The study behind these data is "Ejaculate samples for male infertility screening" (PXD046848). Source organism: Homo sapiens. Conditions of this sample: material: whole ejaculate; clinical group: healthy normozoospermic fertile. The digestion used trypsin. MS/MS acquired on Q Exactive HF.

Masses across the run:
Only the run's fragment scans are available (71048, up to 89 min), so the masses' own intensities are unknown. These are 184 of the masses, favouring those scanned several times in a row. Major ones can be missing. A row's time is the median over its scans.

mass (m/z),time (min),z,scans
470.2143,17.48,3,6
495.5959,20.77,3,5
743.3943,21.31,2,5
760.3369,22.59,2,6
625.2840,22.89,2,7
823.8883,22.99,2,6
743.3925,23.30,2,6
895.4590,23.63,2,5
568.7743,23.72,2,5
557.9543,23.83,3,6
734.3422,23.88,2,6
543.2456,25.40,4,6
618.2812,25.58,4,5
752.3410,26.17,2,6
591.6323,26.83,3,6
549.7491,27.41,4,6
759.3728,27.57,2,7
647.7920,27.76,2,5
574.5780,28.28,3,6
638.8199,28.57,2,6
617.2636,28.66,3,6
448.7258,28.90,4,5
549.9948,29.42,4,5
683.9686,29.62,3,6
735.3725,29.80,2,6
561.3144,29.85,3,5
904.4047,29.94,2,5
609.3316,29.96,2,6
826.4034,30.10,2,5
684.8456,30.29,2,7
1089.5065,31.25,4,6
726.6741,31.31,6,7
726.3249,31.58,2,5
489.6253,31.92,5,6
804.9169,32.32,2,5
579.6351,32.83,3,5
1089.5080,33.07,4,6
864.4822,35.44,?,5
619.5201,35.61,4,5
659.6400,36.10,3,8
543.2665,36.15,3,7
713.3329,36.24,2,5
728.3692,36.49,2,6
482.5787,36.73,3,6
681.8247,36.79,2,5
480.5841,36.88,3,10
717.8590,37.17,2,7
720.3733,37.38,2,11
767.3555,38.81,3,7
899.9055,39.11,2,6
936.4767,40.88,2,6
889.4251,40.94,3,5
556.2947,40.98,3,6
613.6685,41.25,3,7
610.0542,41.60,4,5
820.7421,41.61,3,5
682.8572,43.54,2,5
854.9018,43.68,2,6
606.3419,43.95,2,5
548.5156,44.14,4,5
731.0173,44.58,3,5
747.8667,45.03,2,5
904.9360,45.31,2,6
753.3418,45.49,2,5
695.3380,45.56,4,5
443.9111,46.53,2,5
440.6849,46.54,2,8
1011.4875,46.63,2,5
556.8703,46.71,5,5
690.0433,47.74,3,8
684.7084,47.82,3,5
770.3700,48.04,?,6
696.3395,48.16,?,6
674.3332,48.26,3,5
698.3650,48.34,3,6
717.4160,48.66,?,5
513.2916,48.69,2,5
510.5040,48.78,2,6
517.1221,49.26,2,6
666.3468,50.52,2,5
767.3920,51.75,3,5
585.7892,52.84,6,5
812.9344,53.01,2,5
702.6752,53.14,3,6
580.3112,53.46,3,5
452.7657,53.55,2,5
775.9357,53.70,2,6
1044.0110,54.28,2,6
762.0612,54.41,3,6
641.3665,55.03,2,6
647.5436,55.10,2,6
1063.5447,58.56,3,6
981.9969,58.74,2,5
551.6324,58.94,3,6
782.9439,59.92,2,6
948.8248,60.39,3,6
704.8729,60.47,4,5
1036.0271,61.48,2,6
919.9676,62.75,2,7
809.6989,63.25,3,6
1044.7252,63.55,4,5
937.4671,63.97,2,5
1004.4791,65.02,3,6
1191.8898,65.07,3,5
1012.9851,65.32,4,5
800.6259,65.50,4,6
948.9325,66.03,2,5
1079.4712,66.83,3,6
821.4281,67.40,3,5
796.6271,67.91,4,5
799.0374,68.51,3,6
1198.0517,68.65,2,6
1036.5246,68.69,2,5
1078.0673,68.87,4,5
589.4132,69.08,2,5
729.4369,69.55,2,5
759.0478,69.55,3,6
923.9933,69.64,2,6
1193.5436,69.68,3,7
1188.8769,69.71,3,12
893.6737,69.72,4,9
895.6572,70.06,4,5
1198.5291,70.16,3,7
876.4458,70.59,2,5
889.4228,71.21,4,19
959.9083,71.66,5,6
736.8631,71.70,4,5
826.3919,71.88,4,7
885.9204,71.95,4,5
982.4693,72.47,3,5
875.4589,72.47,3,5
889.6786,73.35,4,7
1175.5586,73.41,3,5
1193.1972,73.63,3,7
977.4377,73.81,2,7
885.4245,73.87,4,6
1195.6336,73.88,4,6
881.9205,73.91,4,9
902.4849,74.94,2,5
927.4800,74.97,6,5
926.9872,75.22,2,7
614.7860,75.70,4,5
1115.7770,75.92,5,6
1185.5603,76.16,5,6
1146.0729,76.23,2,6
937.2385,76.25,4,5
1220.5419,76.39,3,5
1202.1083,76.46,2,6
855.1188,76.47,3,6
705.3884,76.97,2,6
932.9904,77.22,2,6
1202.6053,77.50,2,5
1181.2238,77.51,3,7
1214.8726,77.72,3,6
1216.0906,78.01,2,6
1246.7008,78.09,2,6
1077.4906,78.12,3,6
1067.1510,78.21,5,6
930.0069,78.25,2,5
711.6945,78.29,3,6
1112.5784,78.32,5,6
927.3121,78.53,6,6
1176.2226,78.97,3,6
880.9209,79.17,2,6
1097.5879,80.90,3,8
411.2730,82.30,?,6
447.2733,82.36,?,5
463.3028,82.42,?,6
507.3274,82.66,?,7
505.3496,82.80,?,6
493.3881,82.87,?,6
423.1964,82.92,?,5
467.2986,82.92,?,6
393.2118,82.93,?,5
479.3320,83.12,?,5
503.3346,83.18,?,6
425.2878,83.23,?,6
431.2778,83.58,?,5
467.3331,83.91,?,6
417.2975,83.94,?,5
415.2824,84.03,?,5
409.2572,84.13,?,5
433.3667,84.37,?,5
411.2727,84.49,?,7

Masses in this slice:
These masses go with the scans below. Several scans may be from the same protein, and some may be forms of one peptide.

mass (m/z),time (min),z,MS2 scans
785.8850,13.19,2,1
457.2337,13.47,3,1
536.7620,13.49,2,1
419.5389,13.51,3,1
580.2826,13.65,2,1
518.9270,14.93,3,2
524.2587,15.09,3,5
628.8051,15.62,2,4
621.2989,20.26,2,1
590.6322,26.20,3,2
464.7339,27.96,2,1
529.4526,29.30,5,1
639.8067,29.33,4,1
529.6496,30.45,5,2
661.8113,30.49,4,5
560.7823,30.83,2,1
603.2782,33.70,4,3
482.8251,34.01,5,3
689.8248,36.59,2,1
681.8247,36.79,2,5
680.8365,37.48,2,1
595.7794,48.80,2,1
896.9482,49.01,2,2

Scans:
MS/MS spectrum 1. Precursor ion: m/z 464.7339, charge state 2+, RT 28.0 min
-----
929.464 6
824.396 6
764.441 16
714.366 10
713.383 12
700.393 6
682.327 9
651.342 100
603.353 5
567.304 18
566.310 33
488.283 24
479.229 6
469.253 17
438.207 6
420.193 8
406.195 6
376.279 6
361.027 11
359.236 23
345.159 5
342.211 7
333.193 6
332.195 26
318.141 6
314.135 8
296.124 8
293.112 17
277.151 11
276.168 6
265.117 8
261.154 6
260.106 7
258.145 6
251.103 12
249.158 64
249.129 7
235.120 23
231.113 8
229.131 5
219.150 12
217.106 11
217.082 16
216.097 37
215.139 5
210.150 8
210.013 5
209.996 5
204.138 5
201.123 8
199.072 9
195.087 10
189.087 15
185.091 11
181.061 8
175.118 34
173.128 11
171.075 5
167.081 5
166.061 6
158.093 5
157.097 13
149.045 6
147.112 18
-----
Explained peaks: {"147.112": "y1", "199.072": "b2-NH3", "216.097": "b2", "258.145": "y2-NH3", "332.195": "y3", "345.159": "b3-H2O", "469.253": "y4", "566.310": "y5", "713.383": "y6", "824.396": "y7-NH3"}
Suggested sequence: SQFPHGQK
Probability: 99%
Protein: Semenogelin-2 (SEMG2, Q02383) (or a close relative)

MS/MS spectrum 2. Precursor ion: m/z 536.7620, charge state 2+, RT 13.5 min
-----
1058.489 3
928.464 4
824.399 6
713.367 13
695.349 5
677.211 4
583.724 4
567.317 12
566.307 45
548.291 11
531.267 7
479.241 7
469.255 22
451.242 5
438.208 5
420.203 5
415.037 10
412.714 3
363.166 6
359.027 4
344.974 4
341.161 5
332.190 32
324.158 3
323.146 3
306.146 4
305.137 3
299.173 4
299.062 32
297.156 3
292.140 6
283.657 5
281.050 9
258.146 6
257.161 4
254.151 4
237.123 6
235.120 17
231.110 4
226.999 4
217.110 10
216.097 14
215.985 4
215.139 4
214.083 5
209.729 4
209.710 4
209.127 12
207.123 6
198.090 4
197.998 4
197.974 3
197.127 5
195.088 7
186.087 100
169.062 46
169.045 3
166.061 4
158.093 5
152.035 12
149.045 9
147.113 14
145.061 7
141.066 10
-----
Against scan 1, this peptide measures about 144.06 Da heavier. Shared peaks include scan 1's y1, y3, y4, y5 and y6.
Explained peaks: {"145.061": "b2", "147.113": "y1", "214.083": "b3-H2O", "257.161": "y2-H2O", "258.146": "y2-NH3", "283.657": "y5 2+", "292.140": "PHG internal", "323.146": "HGQ internal", "332.190": "y3", "363.166": "SQF internal", "412.714": "y7-NH3 2+", "451.242": "y4-H2O", "469.255": "y4", "566.307": "y5", "713.367": "y6", "824.399": "y7-NH3", "928.464": "y8"}
Suggested sequence: GSSQFPHGQK
Probability: 99%
Protein: Semenogelin-2 (SEMG2, Q02383)

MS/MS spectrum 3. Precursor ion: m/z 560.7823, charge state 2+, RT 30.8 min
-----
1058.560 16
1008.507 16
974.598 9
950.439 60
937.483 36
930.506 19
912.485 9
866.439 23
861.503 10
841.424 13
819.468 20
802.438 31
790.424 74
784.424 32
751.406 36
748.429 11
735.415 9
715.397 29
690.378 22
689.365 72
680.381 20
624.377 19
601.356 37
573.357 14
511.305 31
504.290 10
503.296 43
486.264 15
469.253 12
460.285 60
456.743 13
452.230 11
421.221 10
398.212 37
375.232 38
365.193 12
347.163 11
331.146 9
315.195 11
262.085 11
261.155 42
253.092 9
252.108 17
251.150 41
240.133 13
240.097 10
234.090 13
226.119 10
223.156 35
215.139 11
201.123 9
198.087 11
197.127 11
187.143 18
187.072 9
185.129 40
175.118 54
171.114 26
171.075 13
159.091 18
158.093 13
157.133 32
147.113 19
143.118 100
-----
Explained peaks: {"143.118": "a2", "158.093": "y1-NH3", "159.091": "Imm-W", "171.114": "b2", "175.118": "y1", "331.146": "b3", "375.232": "y3", "486.264": "y4-NH3", "503.296": "y4", "689.365": "y5", "790.424": "y6", "950.439": "y7"}
Suggested sequence: GLC(cam)TWQSLR
Probability: 99%
Protein: Metalloproteinase inhibitor 1 (TIMP1, P01033)

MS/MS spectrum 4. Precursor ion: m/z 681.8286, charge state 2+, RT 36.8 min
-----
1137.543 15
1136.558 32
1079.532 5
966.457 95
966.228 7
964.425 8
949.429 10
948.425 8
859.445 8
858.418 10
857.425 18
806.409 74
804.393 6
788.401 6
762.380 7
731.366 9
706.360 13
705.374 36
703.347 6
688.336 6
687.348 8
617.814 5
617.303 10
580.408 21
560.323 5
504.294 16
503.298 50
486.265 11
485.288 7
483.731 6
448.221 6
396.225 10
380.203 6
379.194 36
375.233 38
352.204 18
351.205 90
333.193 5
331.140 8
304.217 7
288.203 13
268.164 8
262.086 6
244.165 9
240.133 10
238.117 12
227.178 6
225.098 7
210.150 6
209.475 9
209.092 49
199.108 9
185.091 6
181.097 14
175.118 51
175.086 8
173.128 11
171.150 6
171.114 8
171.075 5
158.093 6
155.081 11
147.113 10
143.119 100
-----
Against scan 3, the neutral mass is about 242.09 Da heavier. Shared peaks include scan 3's y1, y3 and y4.
Explained peaks: {"143.119": "GL-CO internal", "155.081": "PG internal", "158.093": "y1-NH3", "171.114": "GL internal", "175.118": "y1", "199.108": "a2", "209.092": "b2-H2O", "262.086": "C(cam)T internal", "268.164": "PGL internal", "288.203": "y2", "331.140": "W(ox)Q internal", "375.233": "y3", "379.194": "b4-H2O", "483.731": "y7 2+", "485.288": "y4-H2O", "486.265": "y4-NH3", "503.298": "y4", "617.303": "y10 2+", "687.348": "y5-H2O", "688.336": "y5-NH3", "705.374": "y5", "788.401": "y6-H2O", "806.409": "y6", "948.425": "y7-H2O", "949.429": "y7-NH3", "966.457": "y7", "1079.532": "y8", "1136.558": "y9"}
Suggested sequence: EPGLC(cam)TW(ox)QSLR
Probability: 90%
Protein: Metalloproteinase inhibitor 1 (TIMP1, P01033)

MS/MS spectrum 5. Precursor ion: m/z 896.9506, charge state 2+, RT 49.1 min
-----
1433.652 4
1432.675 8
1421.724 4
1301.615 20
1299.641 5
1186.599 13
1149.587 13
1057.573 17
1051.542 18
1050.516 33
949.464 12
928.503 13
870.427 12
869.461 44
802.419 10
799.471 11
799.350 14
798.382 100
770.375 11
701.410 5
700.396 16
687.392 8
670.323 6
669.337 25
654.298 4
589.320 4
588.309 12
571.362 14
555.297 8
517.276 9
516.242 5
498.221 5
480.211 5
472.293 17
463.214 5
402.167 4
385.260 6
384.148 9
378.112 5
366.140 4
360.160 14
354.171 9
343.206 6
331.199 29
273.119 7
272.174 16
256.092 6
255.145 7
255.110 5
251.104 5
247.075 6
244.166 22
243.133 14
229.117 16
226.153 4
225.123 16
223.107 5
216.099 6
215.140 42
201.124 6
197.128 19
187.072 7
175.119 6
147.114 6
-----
Explained peaks: {"147.114": "y1", "215.140": "a2", "225.123": "b2-H2O", "226.153": "y2-H2O", "243.133": "b2", "244.166": "y2", "255.110": "GSQ-H2O internal", "273.119": "GSQ internal", "331.199": "y3", "354.171": "b3-H2O", "498.221": "b5-H2O", "517.276": "y4", "588.309": "y5", "687.392": "y6", "802.419": "y7", "949.464": "y8", "1050.516": "y9", "1149.587": "y10", "1421.724": "y13"}
Suggested sequence: EIEGSQVTFDVAWSPK
Probability: 90%
Protein: Di-N-acetylchitobiase (CTBS, Q01459)

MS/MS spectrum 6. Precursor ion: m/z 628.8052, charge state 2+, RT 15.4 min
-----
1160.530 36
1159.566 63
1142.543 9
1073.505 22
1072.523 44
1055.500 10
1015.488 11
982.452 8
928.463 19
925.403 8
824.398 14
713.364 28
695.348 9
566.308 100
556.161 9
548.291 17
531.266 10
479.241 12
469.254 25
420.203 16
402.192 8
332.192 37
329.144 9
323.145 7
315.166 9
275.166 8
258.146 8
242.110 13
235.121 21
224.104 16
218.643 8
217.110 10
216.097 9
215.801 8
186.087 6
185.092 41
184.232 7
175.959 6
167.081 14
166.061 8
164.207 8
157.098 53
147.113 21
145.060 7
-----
Relative to scan 2, the neutral mass is about 184.09 Da heavier. Shared peaks include that scan's y1, y3, y4, y5, y6 and y8. Moved by the same mass: that scan's b2 to 329.144 (b4 here).
Explained peaks: {"145.060": "SG internal", "147.113": "y1", "157.098": "a2", "167.081": "b2-H2O", "185.092": "b2", "186.087": "GQ internal", "216.097": "SQ internal", "224.104": "b3-H2O", "235.121": "PH internal", "242.110": "b3", "258.146": "y2-NH3", "275.166": "y2", "315.166": "y3-NH3", "323.145": "HGQ internal", "329.144": "b4", "332.192": "y3", "469.254": "y4", "566.308": "y5", "713.364": "y6", "824.398": "y7-NH3", "925.403": "b9", "928.463": "y8", "982.452": "b10", "1015.488": "y9", "1055.500": "y10-NH3", "1072.523": "y10", "1142.543": "y11-NH3", "1159.566": "y11"}
Suggested sequence: PSGSSQFPHGQK
Probability: 99%
Protein: Semenogelin-2 (SEMG2, Q02383)

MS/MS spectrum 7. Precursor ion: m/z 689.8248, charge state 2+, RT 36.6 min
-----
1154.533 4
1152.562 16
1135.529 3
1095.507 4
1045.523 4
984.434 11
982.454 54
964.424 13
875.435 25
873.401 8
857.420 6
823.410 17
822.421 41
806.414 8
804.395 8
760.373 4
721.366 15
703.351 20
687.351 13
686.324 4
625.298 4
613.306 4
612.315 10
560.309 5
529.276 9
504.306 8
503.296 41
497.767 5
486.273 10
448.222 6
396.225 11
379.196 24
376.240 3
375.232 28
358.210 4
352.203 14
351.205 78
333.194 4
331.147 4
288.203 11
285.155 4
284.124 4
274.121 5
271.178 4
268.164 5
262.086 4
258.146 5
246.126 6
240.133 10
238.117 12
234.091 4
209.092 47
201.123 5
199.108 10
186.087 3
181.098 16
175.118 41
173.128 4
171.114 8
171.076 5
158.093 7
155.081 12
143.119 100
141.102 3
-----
Relative to scan 4, the neutral mass is about 15.99 Da heavier. The peaks in common include that scan's y1, y2, y3 and y4. Shifted by that mass, divided by the ion's charge: scan 4's y5 to 721.366, y7 to 982.454, y8 to 1095.507, y9 to 1152.562, y10 2+ to 625.298.
Explained peaks: {"143.119": "GL-CO internal", "155.081": "PG internal", "158.093": "y1-NH3", "171.114": "GL internal", "173.128": "SL-CO internal", "175.118": "y1", "199.108": "a2", "201.123": "SL internal", "209.092": "b2-H2O", "234.091": "C(cam)T-CO internal", "246.126": "LC(cam)-CO internal", "262.086": "C(cam)T internal", "268.164": "PGL internal", "271.178": "y2-NH3", "274.121": "LC(cam) internal", "284.124": "b3", "288.203": "y2", "331.147": "GLC(cam) internal", "358.210": "y3-NH3", "375.232": "y3", "379.196": "b4-H2O", "486.273": "y4-NH3", "503.296": "y4", "625.298": "y10 2+", "703.351": "y5-H2O", "721.366": "y5", "804.395": "y6-H2O", "822.421": "y6", "964.424": "y7-H2O", "982.454": "y7", "1095.507": "y8", "1135.529": "y9-NH3", "1152.562": "y9"}
Suggested sequence: EPGLC(cam)TW(diox)QSLR
Probability: 90%
Protein: Metalloproteinase inhibitor 1 (TIMP1, P01033)

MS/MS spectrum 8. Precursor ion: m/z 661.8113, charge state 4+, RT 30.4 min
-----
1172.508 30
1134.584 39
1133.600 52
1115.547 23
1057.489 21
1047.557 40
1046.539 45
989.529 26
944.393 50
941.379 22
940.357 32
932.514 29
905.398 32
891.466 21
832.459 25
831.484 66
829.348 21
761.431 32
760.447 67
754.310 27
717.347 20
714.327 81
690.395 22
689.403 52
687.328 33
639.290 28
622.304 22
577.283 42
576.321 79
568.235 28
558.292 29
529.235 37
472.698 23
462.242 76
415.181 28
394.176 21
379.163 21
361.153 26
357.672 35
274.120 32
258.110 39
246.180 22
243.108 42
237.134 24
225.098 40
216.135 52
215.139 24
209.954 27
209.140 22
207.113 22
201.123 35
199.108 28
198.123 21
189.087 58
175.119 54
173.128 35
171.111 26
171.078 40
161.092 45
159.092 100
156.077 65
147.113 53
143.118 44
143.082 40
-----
Explained peaks: {"159.092": "Imm-W", "175.119": "y1", "198.123": "b2-H2O", "199.108": "b2-NH3", "216.135": "b2", "357.672": "y5 2+", "379.163": "GSFS internal", "415.181": "y6 2+", "462.242": "y3", "472.698": "y7 2+", "529.235": "y8 2+", "577.283": "y4", "687.328": "b12 2+", "714.327": "y5", "829.348": "y6", "905.398": "y14 2+", "944.393": "y7", "1057.489": "y8", "1172.508": "y9"}
Suggested sequence: SKGSFSIQHTYHVDIN(deam)DHDWTR
Probability: 99%
Protein: Semenogelin-2 (SEMG2, Q02383)

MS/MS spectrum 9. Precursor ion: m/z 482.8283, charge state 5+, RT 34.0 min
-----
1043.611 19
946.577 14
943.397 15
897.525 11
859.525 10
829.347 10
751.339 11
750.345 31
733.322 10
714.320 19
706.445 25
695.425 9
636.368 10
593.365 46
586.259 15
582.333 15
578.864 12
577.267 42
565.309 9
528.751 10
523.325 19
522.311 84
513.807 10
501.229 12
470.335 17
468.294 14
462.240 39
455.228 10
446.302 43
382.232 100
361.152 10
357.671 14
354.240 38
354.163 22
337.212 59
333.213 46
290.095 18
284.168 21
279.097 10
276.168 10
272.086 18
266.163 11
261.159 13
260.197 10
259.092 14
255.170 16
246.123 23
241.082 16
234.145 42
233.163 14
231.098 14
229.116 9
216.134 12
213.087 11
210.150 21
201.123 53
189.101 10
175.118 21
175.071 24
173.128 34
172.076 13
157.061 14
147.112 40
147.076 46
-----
Explained peaks: {"175.118": "y1", "276.168": "y2", "357.671": "y5 2+", "361.152": "b4-H2O", "462.240": "y3", "528.751": "y8 2+", "577.267": "y4", "586.259": "y9 2+", "714.320": "y5", "829.347": "y6", "943.397": "y7"}
Suggested sequence: GSFSIQHT(-h2o)YHVDINDHDWTR
Probability: 30%
Competing matches: GS(-h2o)FSIQHTYHVDINDHDWTR (25%); GSFS(-h2o)IQHTYHVDINDHDWTR (25%)
Protein: Semenogelin-2 (SEMG2, Q02383), if the peptide is right

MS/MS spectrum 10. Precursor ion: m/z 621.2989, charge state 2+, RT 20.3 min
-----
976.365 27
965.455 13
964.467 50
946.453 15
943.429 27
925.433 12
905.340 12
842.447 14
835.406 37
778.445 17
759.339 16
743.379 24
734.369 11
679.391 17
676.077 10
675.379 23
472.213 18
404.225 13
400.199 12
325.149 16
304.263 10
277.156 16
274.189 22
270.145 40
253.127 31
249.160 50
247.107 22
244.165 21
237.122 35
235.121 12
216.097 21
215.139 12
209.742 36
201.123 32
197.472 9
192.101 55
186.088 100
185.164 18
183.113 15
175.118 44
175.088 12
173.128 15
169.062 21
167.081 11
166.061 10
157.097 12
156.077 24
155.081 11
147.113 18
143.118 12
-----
Explained peaks: {"156.077": "y1", "169.062": "b2-NH3", "186.088": "b2", "235.121": "y2-H2O", "253.127": "y2", "400.199": "y3", "472.213": "y9 2+", "759.339": "y7", "925.433": "y9-H2O", "943.429": "y9"}
Suggested sequence: GQLPSGSSQFPH
Probability: 99%
Protein: Semenogelin-2 (SEMG2, Q02383)

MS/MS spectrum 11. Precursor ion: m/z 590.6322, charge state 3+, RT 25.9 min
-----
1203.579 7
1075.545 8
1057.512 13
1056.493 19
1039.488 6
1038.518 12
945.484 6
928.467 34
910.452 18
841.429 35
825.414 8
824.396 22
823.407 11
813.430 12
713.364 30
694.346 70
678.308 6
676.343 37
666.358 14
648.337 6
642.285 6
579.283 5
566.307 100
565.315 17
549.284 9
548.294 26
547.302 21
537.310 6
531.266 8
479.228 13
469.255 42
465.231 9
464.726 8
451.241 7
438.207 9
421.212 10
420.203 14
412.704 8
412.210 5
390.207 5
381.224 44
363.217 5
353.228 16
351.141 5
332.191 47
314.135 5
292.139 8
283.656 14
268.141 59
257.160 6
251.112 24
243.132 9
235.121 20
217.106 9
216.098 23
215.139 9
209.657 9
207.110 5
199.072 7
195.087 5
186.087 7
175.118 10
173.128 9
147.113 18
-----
Against scan 6, this peptide measures about 513.28 Da heavier. The peaks in common include that scan's y1, y3, y4, y5, y6 and y8.
Explained peaks: {"147.113": "y1", "186.087": "GQ internal", "195.087": "HG internal", "216.098": "SQ internal", "257.160": "y2-H2O", "283.656": "y5 2+", "292.139": "PHG internal", "332.191": "y3", "412.704": "y7-NH3 2+", "421.212": "y7 2+", "451.241": "y4-H2O", "465.231": "b10 2+", "469.255": "y4", "549.284": "y5-NH3", "566.307": "y5", "676.343": "y13-H2O 2+", "713.364": "y6", "824.396": "y7-NH3", "825.414": "b9-NH3", "841.429": "y7", "910.452": "y8-H2O", "928.467": "y8", "1057.512": "b11"}
Suggested sequence: SKGQLPSGSSQFPHGQK
Probability: 85%
Protein: Semenogelin-2 (SEMG2, Q02383)

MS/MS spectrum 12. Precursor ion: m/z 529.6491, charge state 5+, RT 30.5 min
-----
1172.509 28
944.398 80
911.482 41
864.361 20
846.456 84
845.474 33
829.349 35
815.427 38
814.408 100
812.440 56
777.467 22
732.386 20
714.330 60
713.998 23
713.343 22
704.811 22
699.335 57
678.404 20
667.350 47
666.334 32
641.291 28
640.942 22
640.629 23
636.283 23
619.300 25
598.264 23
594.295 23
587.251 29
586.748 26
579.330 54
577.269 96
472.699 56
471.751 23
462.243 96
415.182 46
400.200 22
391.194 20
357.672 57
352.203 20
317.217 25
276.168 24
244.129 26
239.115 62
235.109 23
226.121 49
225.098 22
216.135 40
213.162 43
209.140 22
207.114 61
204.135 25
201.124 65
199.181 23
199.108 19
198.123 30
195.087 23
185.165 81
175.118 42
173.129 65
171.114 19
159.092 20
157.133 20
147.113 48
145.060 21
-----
The same neutral mass as scan 8, in a different charge state and at about the same time. The peaks in common include scan 8's y4, y5, y5 2+, y6, y6 2+, y7, y7 2+ and y9.
Explained peaks: {"159.092": "Imm-W", "175.118": "y1", "198.123": "b2-H2O", "199.108": "b2-NH3", "216.135": "b2", "276.168": "y2", "357.672": "y5 2+", "400.200": "YHV internal", "415.182": "y6 2+", "462.243": "y3", "472.699": "y7 2+", "577.269": "y4", "586.748": "y9 2+", "587.251": "y9 2+ isotope", "594.295": "b6", "636.283": "y10 2+", "704.811": "y11 2+", "714.330": "y5", "829.349": "y6", "944.398": "y7", "1172.509": "y9"}
Suggested sequence: SKGSFSIQHTYHVDIN(deam)DHDWTR
Probability: 99%
Protein: Semenogelin-2 (SEMG2, Q02383)

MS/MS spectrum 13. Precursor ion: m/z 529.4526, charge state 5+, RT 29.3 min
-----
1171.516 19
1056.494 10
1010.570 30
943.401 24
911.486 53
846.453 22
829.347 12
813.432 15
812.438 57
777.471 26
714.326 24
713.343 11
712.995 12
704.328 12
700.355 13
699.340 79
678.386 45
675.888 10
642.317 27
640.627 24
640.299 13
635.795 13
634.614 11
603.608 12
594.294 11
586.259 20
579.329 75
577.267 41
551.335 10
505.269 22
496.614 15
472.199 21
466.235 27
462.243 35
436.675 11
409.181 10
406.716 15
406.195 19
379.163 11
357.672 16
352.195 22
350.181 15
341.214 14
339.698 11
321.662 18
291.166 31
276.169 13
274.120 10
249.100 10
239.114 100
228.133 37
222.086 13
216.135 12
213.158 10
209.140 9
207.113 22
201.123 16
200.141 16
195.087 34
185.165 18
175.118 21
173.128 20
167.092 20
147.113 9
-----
Compared with scan 12, this peptide measures about 0.98 Da lighter. The peaks in common include that scan's b6, y1, y2, y3, y4, y5, y5 2+ and y6. Shifted by that mass, divided by the ion's charge: scan 12's y7 to 943.401, y7 2+ to 472.199, y9 to 1171.516, y9 2+ to 586.259, y10 2+ to 635.795.
Explained peaks: {"175.118": "y1", "216.135": "b2", "276.169": "y2", "357.672": "y5 2+", "379.163": "GSFS internal", "462.243": "y3", "472.199": "y7 2+", "577.267": "y4", "586.259": "y9 2+", "594.294": "b6", "603.608": "y14 3+", "635.795": "y10 2+", "704.328": "y11 2+", "712.995": "y17 3+", "714.326": "y5", "829.347": "y6", "943.401": "y7", "1056.494": "y8", "1171.516": "y9"}
Suggested sequence: SKGSFSIQHTYHVDINDHDWTR
Probability: 99%
Protein: Semenogelin-2 (SEMG2, Q02383)

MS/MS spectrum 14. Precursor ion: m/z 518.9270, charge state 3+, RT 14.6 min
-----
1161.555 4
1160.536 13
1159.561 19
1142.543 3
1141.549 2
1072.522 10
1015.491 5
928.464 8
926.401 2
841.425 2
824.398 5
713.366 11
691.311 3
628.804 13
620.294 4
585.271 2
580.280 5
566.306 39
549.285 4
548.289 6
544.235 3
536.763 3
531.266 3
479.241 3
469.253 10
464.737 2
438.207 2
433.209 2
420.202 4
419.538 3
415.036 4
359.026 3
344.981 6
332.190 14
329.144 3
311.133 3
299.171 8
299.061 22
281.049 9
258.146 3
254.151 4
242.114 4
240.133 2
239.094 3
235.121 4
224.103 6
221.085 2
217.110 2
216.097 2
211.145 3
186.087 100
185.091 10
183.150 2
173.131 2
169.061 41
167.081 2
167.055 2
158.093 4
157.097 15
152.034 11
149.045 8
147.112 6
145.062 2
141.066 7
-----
Compared with scan 11, the neutral mass is about 215.12 Da lighter. Recurring here: scan 11's y1, y3, y4, y5, y6, y7 and y8.
Explained peaks: {"145.062": "SG internal", "147.112": "y1", "157.097": "PS-CO internal", "158.093": "a2", "167.081": "PS-H2O internal", "169.061": "b2-NH3", "183.150": "LP-CO internal", "185.091": "PS internal", "186.087": "b2", "211.145": "LP internal", "216.097": "SQ internal", "224.103": "PSG-H2O internal", "235.121": "PH internal", "242.114": "PSG internal", "258.146": "y2-NH3", "299.171": "b3", "329.144": "PSGS internal", "332.190": "y3", "419.538": "y12 3+", "420.202": "PHGQ internal", "464.737": "y8 2+", "469.253": "y4", "536.763": "y10 2+", "544.235": "PSGSSQ internal", "549.285": "y5-NH3", "566.306": "y5", "580.280": "y11 2+", "620.294": "y12-NH3 2+", "628.804": "y12 2+", "713.366": "y6", "824.398": "b9-H2O", "841.425": "y7", "928.464": "y8", "1015.491": "y9", "1072.522": "y10", "1141.549": "y11-H2O", "1142.543": "y11-NH3", "1159.561": "y11"}
Suggested sequence: GQLPSGSSQFPHGQK
Probability: 99%
Protein: Semenogelin-2 (SEMG2, Q02383)

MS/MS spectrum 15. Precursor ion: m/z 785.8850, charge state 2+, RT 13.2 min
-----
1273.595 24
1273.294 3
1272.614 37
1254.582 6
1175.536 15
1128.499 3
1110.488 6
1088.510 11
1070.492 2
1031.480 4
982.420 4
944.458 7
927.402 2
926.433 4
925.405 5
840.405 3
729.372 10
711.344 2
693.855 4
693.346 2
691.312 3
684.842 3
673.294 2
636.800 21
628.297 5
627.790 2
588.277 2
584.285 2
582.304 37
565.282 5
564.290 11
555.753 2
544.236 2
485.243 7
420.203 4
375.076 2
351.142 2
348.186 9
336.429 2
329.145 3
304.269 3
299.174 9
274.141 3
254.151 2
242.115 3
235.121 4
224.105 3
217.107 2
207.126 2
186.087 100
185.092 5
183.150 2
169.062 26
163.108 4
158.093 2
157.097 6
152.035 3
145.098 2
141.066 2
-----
Explained peaks: -
Suggested sequence: no reliable match

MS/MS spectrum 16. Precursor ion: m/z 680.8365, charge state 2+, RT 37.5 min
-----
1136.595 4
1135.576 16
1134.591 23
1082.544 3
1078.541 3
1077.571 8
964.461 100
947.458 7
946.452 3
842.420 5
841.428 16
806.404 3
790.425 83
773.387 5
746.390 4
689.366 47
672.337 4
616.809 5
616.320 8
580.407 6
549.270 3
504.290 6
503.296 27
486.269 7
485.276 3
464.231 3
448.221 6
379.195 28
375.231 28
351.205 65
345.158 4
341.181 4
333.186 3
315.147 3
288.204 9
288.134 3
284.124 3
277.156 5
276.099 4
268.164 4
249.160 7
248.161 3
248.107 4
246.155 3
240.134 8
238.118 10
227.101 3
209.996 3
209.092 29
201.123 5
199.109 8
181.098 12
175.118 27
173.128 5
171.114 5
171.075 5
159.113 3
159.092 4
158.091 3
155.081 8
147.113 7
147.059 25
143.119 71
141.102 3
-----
Against scan 4, this peptide measures about 1.98 Da lighter. Recurring here: that scan's y1, y2, y3 and y4. Moved by the same mass, divided by the ion's charge: scan 4's y7 to 964.461, y8 to 1077.571, y9 to 1134.591, y10 2+ to 616.320.
Explained peaks: {"143.119": "GL-CO internal", "155.081": "PG internal", "158.091": "y1-NH3", "159.092": "Imm-W", "171.114": "GL internal", "173.128": "SL-CO internal", "175.118": "y1", "199.109": "a2", "201.123": "SL internal", "209.092": "b2-H2O", "227.101": "b2", "248.107": "C(pam)T-CO internal", "268.164": "PGL internal", "276.099": "C(pam)T internal", "284.124": "b3", "288.134": "TW internal", "288.204": "y2", "315.147": "WQ internal", "345.158": "GLC(pam) internal", "375.231": "y3", "379.195": "b4-H2O", "485.276": "y4-H2O", "486.269": "y4-NH3", "503.296": "y4", "616.320": "y10 2+", "672.337": "precursor-NH3 2+", "689.366": "y5", "773.387": "y6-NH3", "790.425": "y6", "946.452": "y7-H2O", "947.458": "y7-NH3", "964.461": "y7", "1077.571": "y8", "1134.591": "y9"}
Suggested sequence: EPGLC(pam)TWQSLR
Probability: 90%
Protein: Metalloproteinase inhibitor 1 (TIMP1, P01033)

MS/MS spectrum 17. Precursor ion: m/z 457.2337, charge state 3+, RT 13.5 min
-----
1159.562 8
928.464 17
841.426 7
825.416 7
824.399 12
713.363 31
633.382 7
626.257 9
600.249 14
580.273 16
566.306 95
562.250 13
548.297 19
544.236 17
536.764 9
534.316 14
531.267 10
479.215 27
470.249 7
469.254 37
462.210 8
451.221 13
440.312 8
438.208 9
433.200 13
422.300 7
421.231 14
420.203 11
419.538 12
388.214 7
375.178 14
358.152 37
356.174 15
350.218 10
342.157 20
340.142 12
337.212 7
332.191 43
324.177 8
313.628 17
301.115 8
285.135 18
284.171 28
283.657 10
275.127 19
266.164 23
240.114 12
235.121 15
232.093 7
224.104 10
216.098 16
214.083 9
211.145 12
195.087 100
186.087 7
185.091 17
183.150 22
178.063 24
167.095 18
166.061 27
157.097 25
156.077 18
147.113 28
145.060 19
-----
Compared with scan 6, this peptide measures about 113.08 Da heavier. Shared peaks include scan 6's y1, y3, y4, y5, y8 and y11.
Explained peaks: {"147.113": "y1", "183.150": "a2", "211.145": "b2", "214.083": "SGS-H2O internal", "232.093": "SGS internal", "283.657": "y5 2+", "332.191": "y3", "419.538": "y12 3+", "420.203": "PHGQ internal", "469.254": "y4", "536.764": "y10 2+", "544.236": "PSGSSQ internal", "566.306": "y5", "580.273": "y11 2+", "824.399": "y7-NH3", "841.426": "y7", "928.464": "y8", "1159.562": "y11"}
Suggested sequence: LPSGSSQFPHGQK
Probability: 99%
Protein: Semenogelin-2 (SEMG2, Q02383)

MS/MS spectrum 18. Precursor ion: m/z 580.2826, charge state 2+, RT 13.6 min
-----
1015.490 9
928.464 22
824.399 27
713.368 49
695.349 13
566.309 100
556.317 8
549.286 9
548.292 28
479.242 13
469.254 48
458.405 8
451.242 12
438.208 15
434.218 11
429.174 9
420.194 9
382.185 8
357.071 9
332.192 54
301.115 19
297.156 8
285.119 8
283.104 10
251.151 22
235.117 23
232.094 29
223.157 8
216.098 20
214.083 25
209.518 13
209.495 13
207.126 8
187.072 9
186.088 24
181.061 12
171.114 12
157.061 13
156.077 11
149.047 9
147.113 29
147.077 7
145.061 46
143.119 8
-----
Compared with scan 2, the neutral mass is about 87.04 Da heavier. The peaks in common include scan 2's y1, y3, y4, y5, y6 and y8.
Explained peaks: {"145.061": "b2", "147.113": "y1", "186.088": "GQ internal", "207.126": "PH-CO internal", "214.083": "b3-H2O", "216.098": "SQ internal", "232.094": "b3", "235.117": "PH internal", "301.115": "b4-H2O", "332.192": "y3", "382.185": "FPH internal", "429.174": "b5-H2O", "451.242": "y4-H2O", "469.254": "y4", "549.286": "y5-NH3", "566.309": "y5", "713.368": "y6", "824.399": "y7-NH3", "928.464": "y8", "1015.490": "y9"}
Suggested sequence: SGSSQFPHGQK
Probability: 99%
Protein: Semenogelin-2 (SEMG2, Q02383)

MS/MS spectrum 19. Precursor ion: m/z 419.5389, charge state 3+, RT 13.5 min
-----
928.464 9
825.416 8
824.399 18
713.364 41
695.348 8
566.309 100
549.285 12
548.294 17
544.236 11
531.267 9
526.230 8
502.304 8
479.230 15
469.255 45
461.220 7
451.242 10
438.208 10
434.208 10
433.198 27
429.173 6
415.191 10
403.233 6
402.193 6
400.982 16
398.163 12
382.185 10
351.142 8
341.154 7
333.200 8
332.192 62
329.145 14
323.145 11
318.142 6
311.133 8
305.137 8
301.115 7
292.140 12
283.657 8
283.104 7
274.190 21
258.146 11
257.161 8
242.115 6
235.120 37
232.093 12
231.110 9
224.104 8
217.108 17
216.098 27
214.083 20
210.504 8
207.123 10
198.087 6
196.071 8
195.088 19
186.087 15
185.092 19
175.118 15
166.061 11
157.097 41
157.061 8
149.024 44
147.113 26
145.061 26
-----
Same neutral mass as scan 6, at another charge, but 2 min earlier. The peaks in common include that scan's b3, b4, y1, y3, y4, y5, y6 and y8.
Explained peaks: {"145.061": "SG internal", "147.113": "y1", "157.097": "a2", "185.092": "b2", "186.087": "GQ internal", "195.088": "HG internal", "198.087": "SQ-H2O internal", "207.123": "PH-CO internal", "214.083": "SGS-H2O internal", "216.098": "SQ internal", "224.104": "b3-H2O", "232.093": "SGS internal", "235.120": "PH internal", "242.115": "b3", "257.161": "y2-H2O", "258.146": "y2-NH3", "283.657": "y5 2+", "292.140": "PHG internal", "311.133": "b4-H2O", "323.145": "HGQ internal", "329.145": "b4", "332.192": "y3", "382.185": "FPH internal", "398.163": "b5-H2O", "451.242": "y4-H2O", "469.255": "y4", "526.230": "b6-H2O", "544.236": "b6", "549.285": "y5-NH3", "566.309": "y5", "713.364": "y6", "824.399": "y7-NH3", "928.464": "y8"}
Suggested sequence: PSGSSQFPHGQK
Probability: 99%
Protein: Semenogelin-2 (SEMG2, Q02383)

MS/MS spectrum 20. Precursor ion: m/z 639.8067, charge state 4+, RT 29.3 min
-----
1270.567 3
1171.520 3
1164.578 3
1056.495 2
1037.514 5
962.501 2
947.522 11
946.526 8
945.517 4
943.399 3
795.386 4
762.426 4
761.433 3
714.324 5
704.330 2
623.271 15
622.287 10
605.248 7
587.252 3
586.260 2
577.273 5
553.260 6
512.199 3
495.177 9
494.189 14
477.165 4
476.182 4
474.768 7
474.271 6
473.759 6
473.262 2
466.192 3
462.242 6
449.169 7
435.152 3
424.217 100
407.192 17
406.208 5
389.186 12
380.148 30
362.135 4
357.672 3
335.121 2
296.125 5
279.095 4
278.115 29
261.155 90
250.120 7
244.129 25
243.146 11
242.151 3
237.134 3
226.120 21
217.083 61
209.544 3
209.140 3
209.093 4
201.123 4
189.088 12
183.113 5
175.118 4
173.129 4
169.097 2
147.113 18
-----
Compared with scan 13, this peptide measures about 87.03 Da lighter. Recurring here: scan 13's y4, y5, y5 2+, y7, y8, y9, y9 2+ and y11 2+.
Explained peaks: {"169.097": "b2-NH3", "175.118": "y1", "357.672": "y5 2+", "462.242": "y3", "577.273": "y4", "586.260": "y9 2+", "704.330": "y11 2+", "714.324": "y5", "943.399": "y7", "1056.495": "y8", "1171.520": "y9", "1270.567": "y10"}
Suggested sequence: KGSFSIQHTYHVDINDHDWTR
Probability: 90%
Protein: Semenogelin-2 (SEMG2, Q02383)

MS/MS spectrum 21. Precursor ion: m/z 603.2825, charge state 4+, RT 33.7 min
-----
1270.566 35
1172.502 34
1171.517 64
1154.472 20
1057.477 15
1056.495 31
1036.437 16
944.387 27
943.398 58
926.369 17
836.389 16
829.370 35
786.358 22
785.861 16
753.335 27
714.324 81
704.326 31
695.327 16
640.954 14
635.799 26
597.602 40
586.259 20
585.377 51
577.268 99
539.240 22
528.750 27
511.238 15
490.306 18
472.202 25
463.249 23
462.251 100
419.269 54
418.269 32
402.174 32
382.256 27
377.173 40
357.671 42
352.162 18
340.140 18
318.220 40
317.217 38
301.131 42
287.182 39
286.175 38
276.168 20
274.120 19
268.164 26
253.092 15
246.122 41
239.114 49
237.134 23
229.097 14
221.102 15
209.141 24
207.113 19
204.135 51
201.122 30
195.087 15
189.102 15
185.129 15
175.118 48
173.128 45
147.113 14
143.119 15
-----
Explained peaks: {"175.118": "y1", "209.141": "HV-CO internal", "221.102": "HT-H2O internal", "237.134": "HV internal", "239.114": "HT internal", "253.092": "DH internal", "274.120": "b3-H2O", "276.168": "y2", "301.131": "YH internal", "352.162": "HVD internal", "357.671": "y5 2+", "462.251": "y3", "472.202": "y7 2+", "528.750": "y8 2+", "539.240": "HTYH internal", "577.268": "y4", "586.259": "y9 2+", "635.799": "y10 2+", "695.327": "y11-H2O 2+", "704.326": "y11 2+", "714.324": "y5", "785.861": "y12 2+", "786.358": "y12 2+ isotope", "829.370": "y6", "836.389": "y13 2+", "926.369": "y7-NH3", "943.398": "y7", "1056.495": "y8", "1154.472": "y9-NH3", "1171.517": "y9", "1270.566": "y10"}
Suggested sequence: GSFS(-h2o)IQHTYHVDINDHDWTR
Probability: 45%
Competing matches: GS(-h2o)FSIQHTYHVDINDHDWTR (25%); GSFSIQHT(-h2o)YHVDINDHDWTR (10%)
Protein: Semenogelin-2 (SEMG2, Q02383)

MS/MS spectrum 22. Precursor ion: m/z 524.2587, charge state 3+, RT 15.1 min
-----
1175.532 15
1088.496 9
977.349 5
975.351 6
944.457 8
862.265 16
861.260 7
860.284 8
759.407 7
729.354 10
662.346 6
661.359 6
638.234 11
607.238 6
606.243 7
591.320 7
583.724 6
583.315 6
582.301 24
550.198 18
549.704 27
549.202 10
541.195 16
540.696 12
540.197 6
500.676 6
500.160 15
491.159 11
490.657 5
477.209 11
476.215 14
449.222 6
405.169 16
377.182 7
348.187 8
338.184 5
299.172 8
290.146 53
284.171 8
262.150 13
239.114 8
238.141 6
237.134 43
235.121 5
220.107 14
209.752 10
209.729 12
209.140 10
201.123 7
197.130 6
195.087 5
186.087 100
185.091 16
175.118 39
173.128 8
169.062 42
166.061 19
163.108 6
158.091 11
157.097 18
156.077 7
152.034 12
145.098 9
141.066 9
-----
Explained peaks: -
Suggested sequence: no reliable match

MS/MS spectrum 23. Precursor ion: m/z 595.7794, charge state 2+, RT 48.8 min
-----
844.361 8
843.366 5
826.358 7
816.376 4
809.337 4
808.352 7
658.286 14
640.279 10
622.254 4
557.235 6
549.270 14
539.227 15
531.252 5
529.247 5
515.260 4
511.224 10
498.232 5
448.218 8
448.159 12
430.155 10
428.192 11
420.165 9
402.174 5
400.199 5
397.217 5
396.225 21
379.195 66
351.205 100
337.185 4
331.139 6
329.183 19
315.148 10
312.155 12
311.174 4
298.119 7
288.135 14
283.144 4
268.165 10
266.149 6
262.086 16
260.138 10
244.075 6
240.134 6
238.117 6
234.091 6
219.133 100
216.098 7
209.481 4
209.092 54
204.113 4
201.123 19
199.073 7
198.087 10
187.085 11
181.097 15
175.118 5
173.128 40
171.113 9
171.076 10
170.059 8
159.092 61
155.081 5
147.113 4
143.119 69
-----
Explained peaks: {"159.092": "Imm-W", "201.123": "y2-H2O", "209.092": "b2-H2O", "219.133": "y2", "268.165": "PGL internal", "329.183": "y3-H2O", "379.195": "b4-H2O", "402.174": "WQS internal", "515.260": "y4-H2O", "529.247": "a5", "539.227": "b5-H2O", "557.235": "b5", "640.279": "b6-H2O", "658.286": "b6", "816.376": "a7", "826.358": "b7-H2O", "844.361": "b7"}
Suggested sequence: EPGLC(cam)TWQSL
Probability: 80%
Protein: Metalloproteinase inhibitor 1 (TIMP1, P01033), if the peptide is right

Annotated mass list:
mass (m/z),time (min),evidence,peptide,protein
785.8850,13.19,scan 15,unassigned,-
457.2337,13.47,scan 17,LPSGSSQFPHGQK,SEMG2
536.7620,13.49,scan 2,GSSQFPHGQK,SEMG2
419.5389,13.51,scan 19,PSGSSQFPHGQK,SEMG2
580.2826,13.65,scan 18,SGSSQFPHGQK,SEMG2
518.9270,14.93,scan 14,GQLPSGSSQFPHGQK,SEMG2
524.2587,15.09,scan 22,unassigned,-
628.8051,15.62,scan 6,PSGSSQFPHGQK,SEMG2
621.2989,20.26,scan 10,GQLPSGSSQFPH,SEMG2
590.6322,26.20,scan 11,SKGQLPSGSSQFPHGQK,SEMG2
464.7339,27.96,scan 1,SQFPHGQK,SEMG2 (or a close relative)
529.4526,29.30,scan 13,SKGSFSIQHTYHVDINDHDWTR,SEMG2
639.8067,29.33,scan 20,KGSFSIQHTYHVDINDHDWTR,SEMG2
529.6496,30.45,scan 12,SKGSFSIQHTYHVDIN(deam)DHDWTR,SEMG2
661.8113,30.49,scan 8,SKGSFSIQHTYHVDIN(deam)DHDWTR,SEMG2
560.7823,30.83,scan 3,GLC(cam)TWQSLR,TIMP1
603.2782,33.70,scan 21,GSFS(-h2o)IQHTYHVDINDHDWTR (site uncertain),SEMG2
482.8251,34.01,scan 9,GSFSIQHT(-h2o)YHVDINDHDWTR (only a guess),"SEMG2, if the peptide is right"
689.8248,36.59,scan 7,EPGLC(cam)TW(diox)QSLR,TIMP1
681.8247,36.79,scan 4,EPGLC(cam)TW(ox)QSLR,TIMP1
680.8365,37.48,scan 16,EPGLC(pam)TWQSLR,TIMP1
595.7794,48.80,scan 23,EPGLC(cam)TWQSL (uncertain),"TIMP1, if the peptide is right"
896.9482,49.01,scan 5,EIEGSQVTFDVAWSPK,CTBS

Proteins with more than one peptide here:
- Scans 1, 2, 6, 8, 10, 11, 12, 13, 14, 17, 18, 19, 20 and 21: 11 peptides of Semenogelin-2 (SEMG2, Q02383). These scans cover residues 28-44 and 59-80 of its 582 residues. 1 of the peptides could also come from a close relative. Scan 9 may belong here too.
- Scans 3, 4, 7 and 16: 2 peptides of Metalloproteinase inhibitor 1 (TIMP1, P01033). These scans cover residues 193-203 of its 207 residues. Scan 23 may belong here too.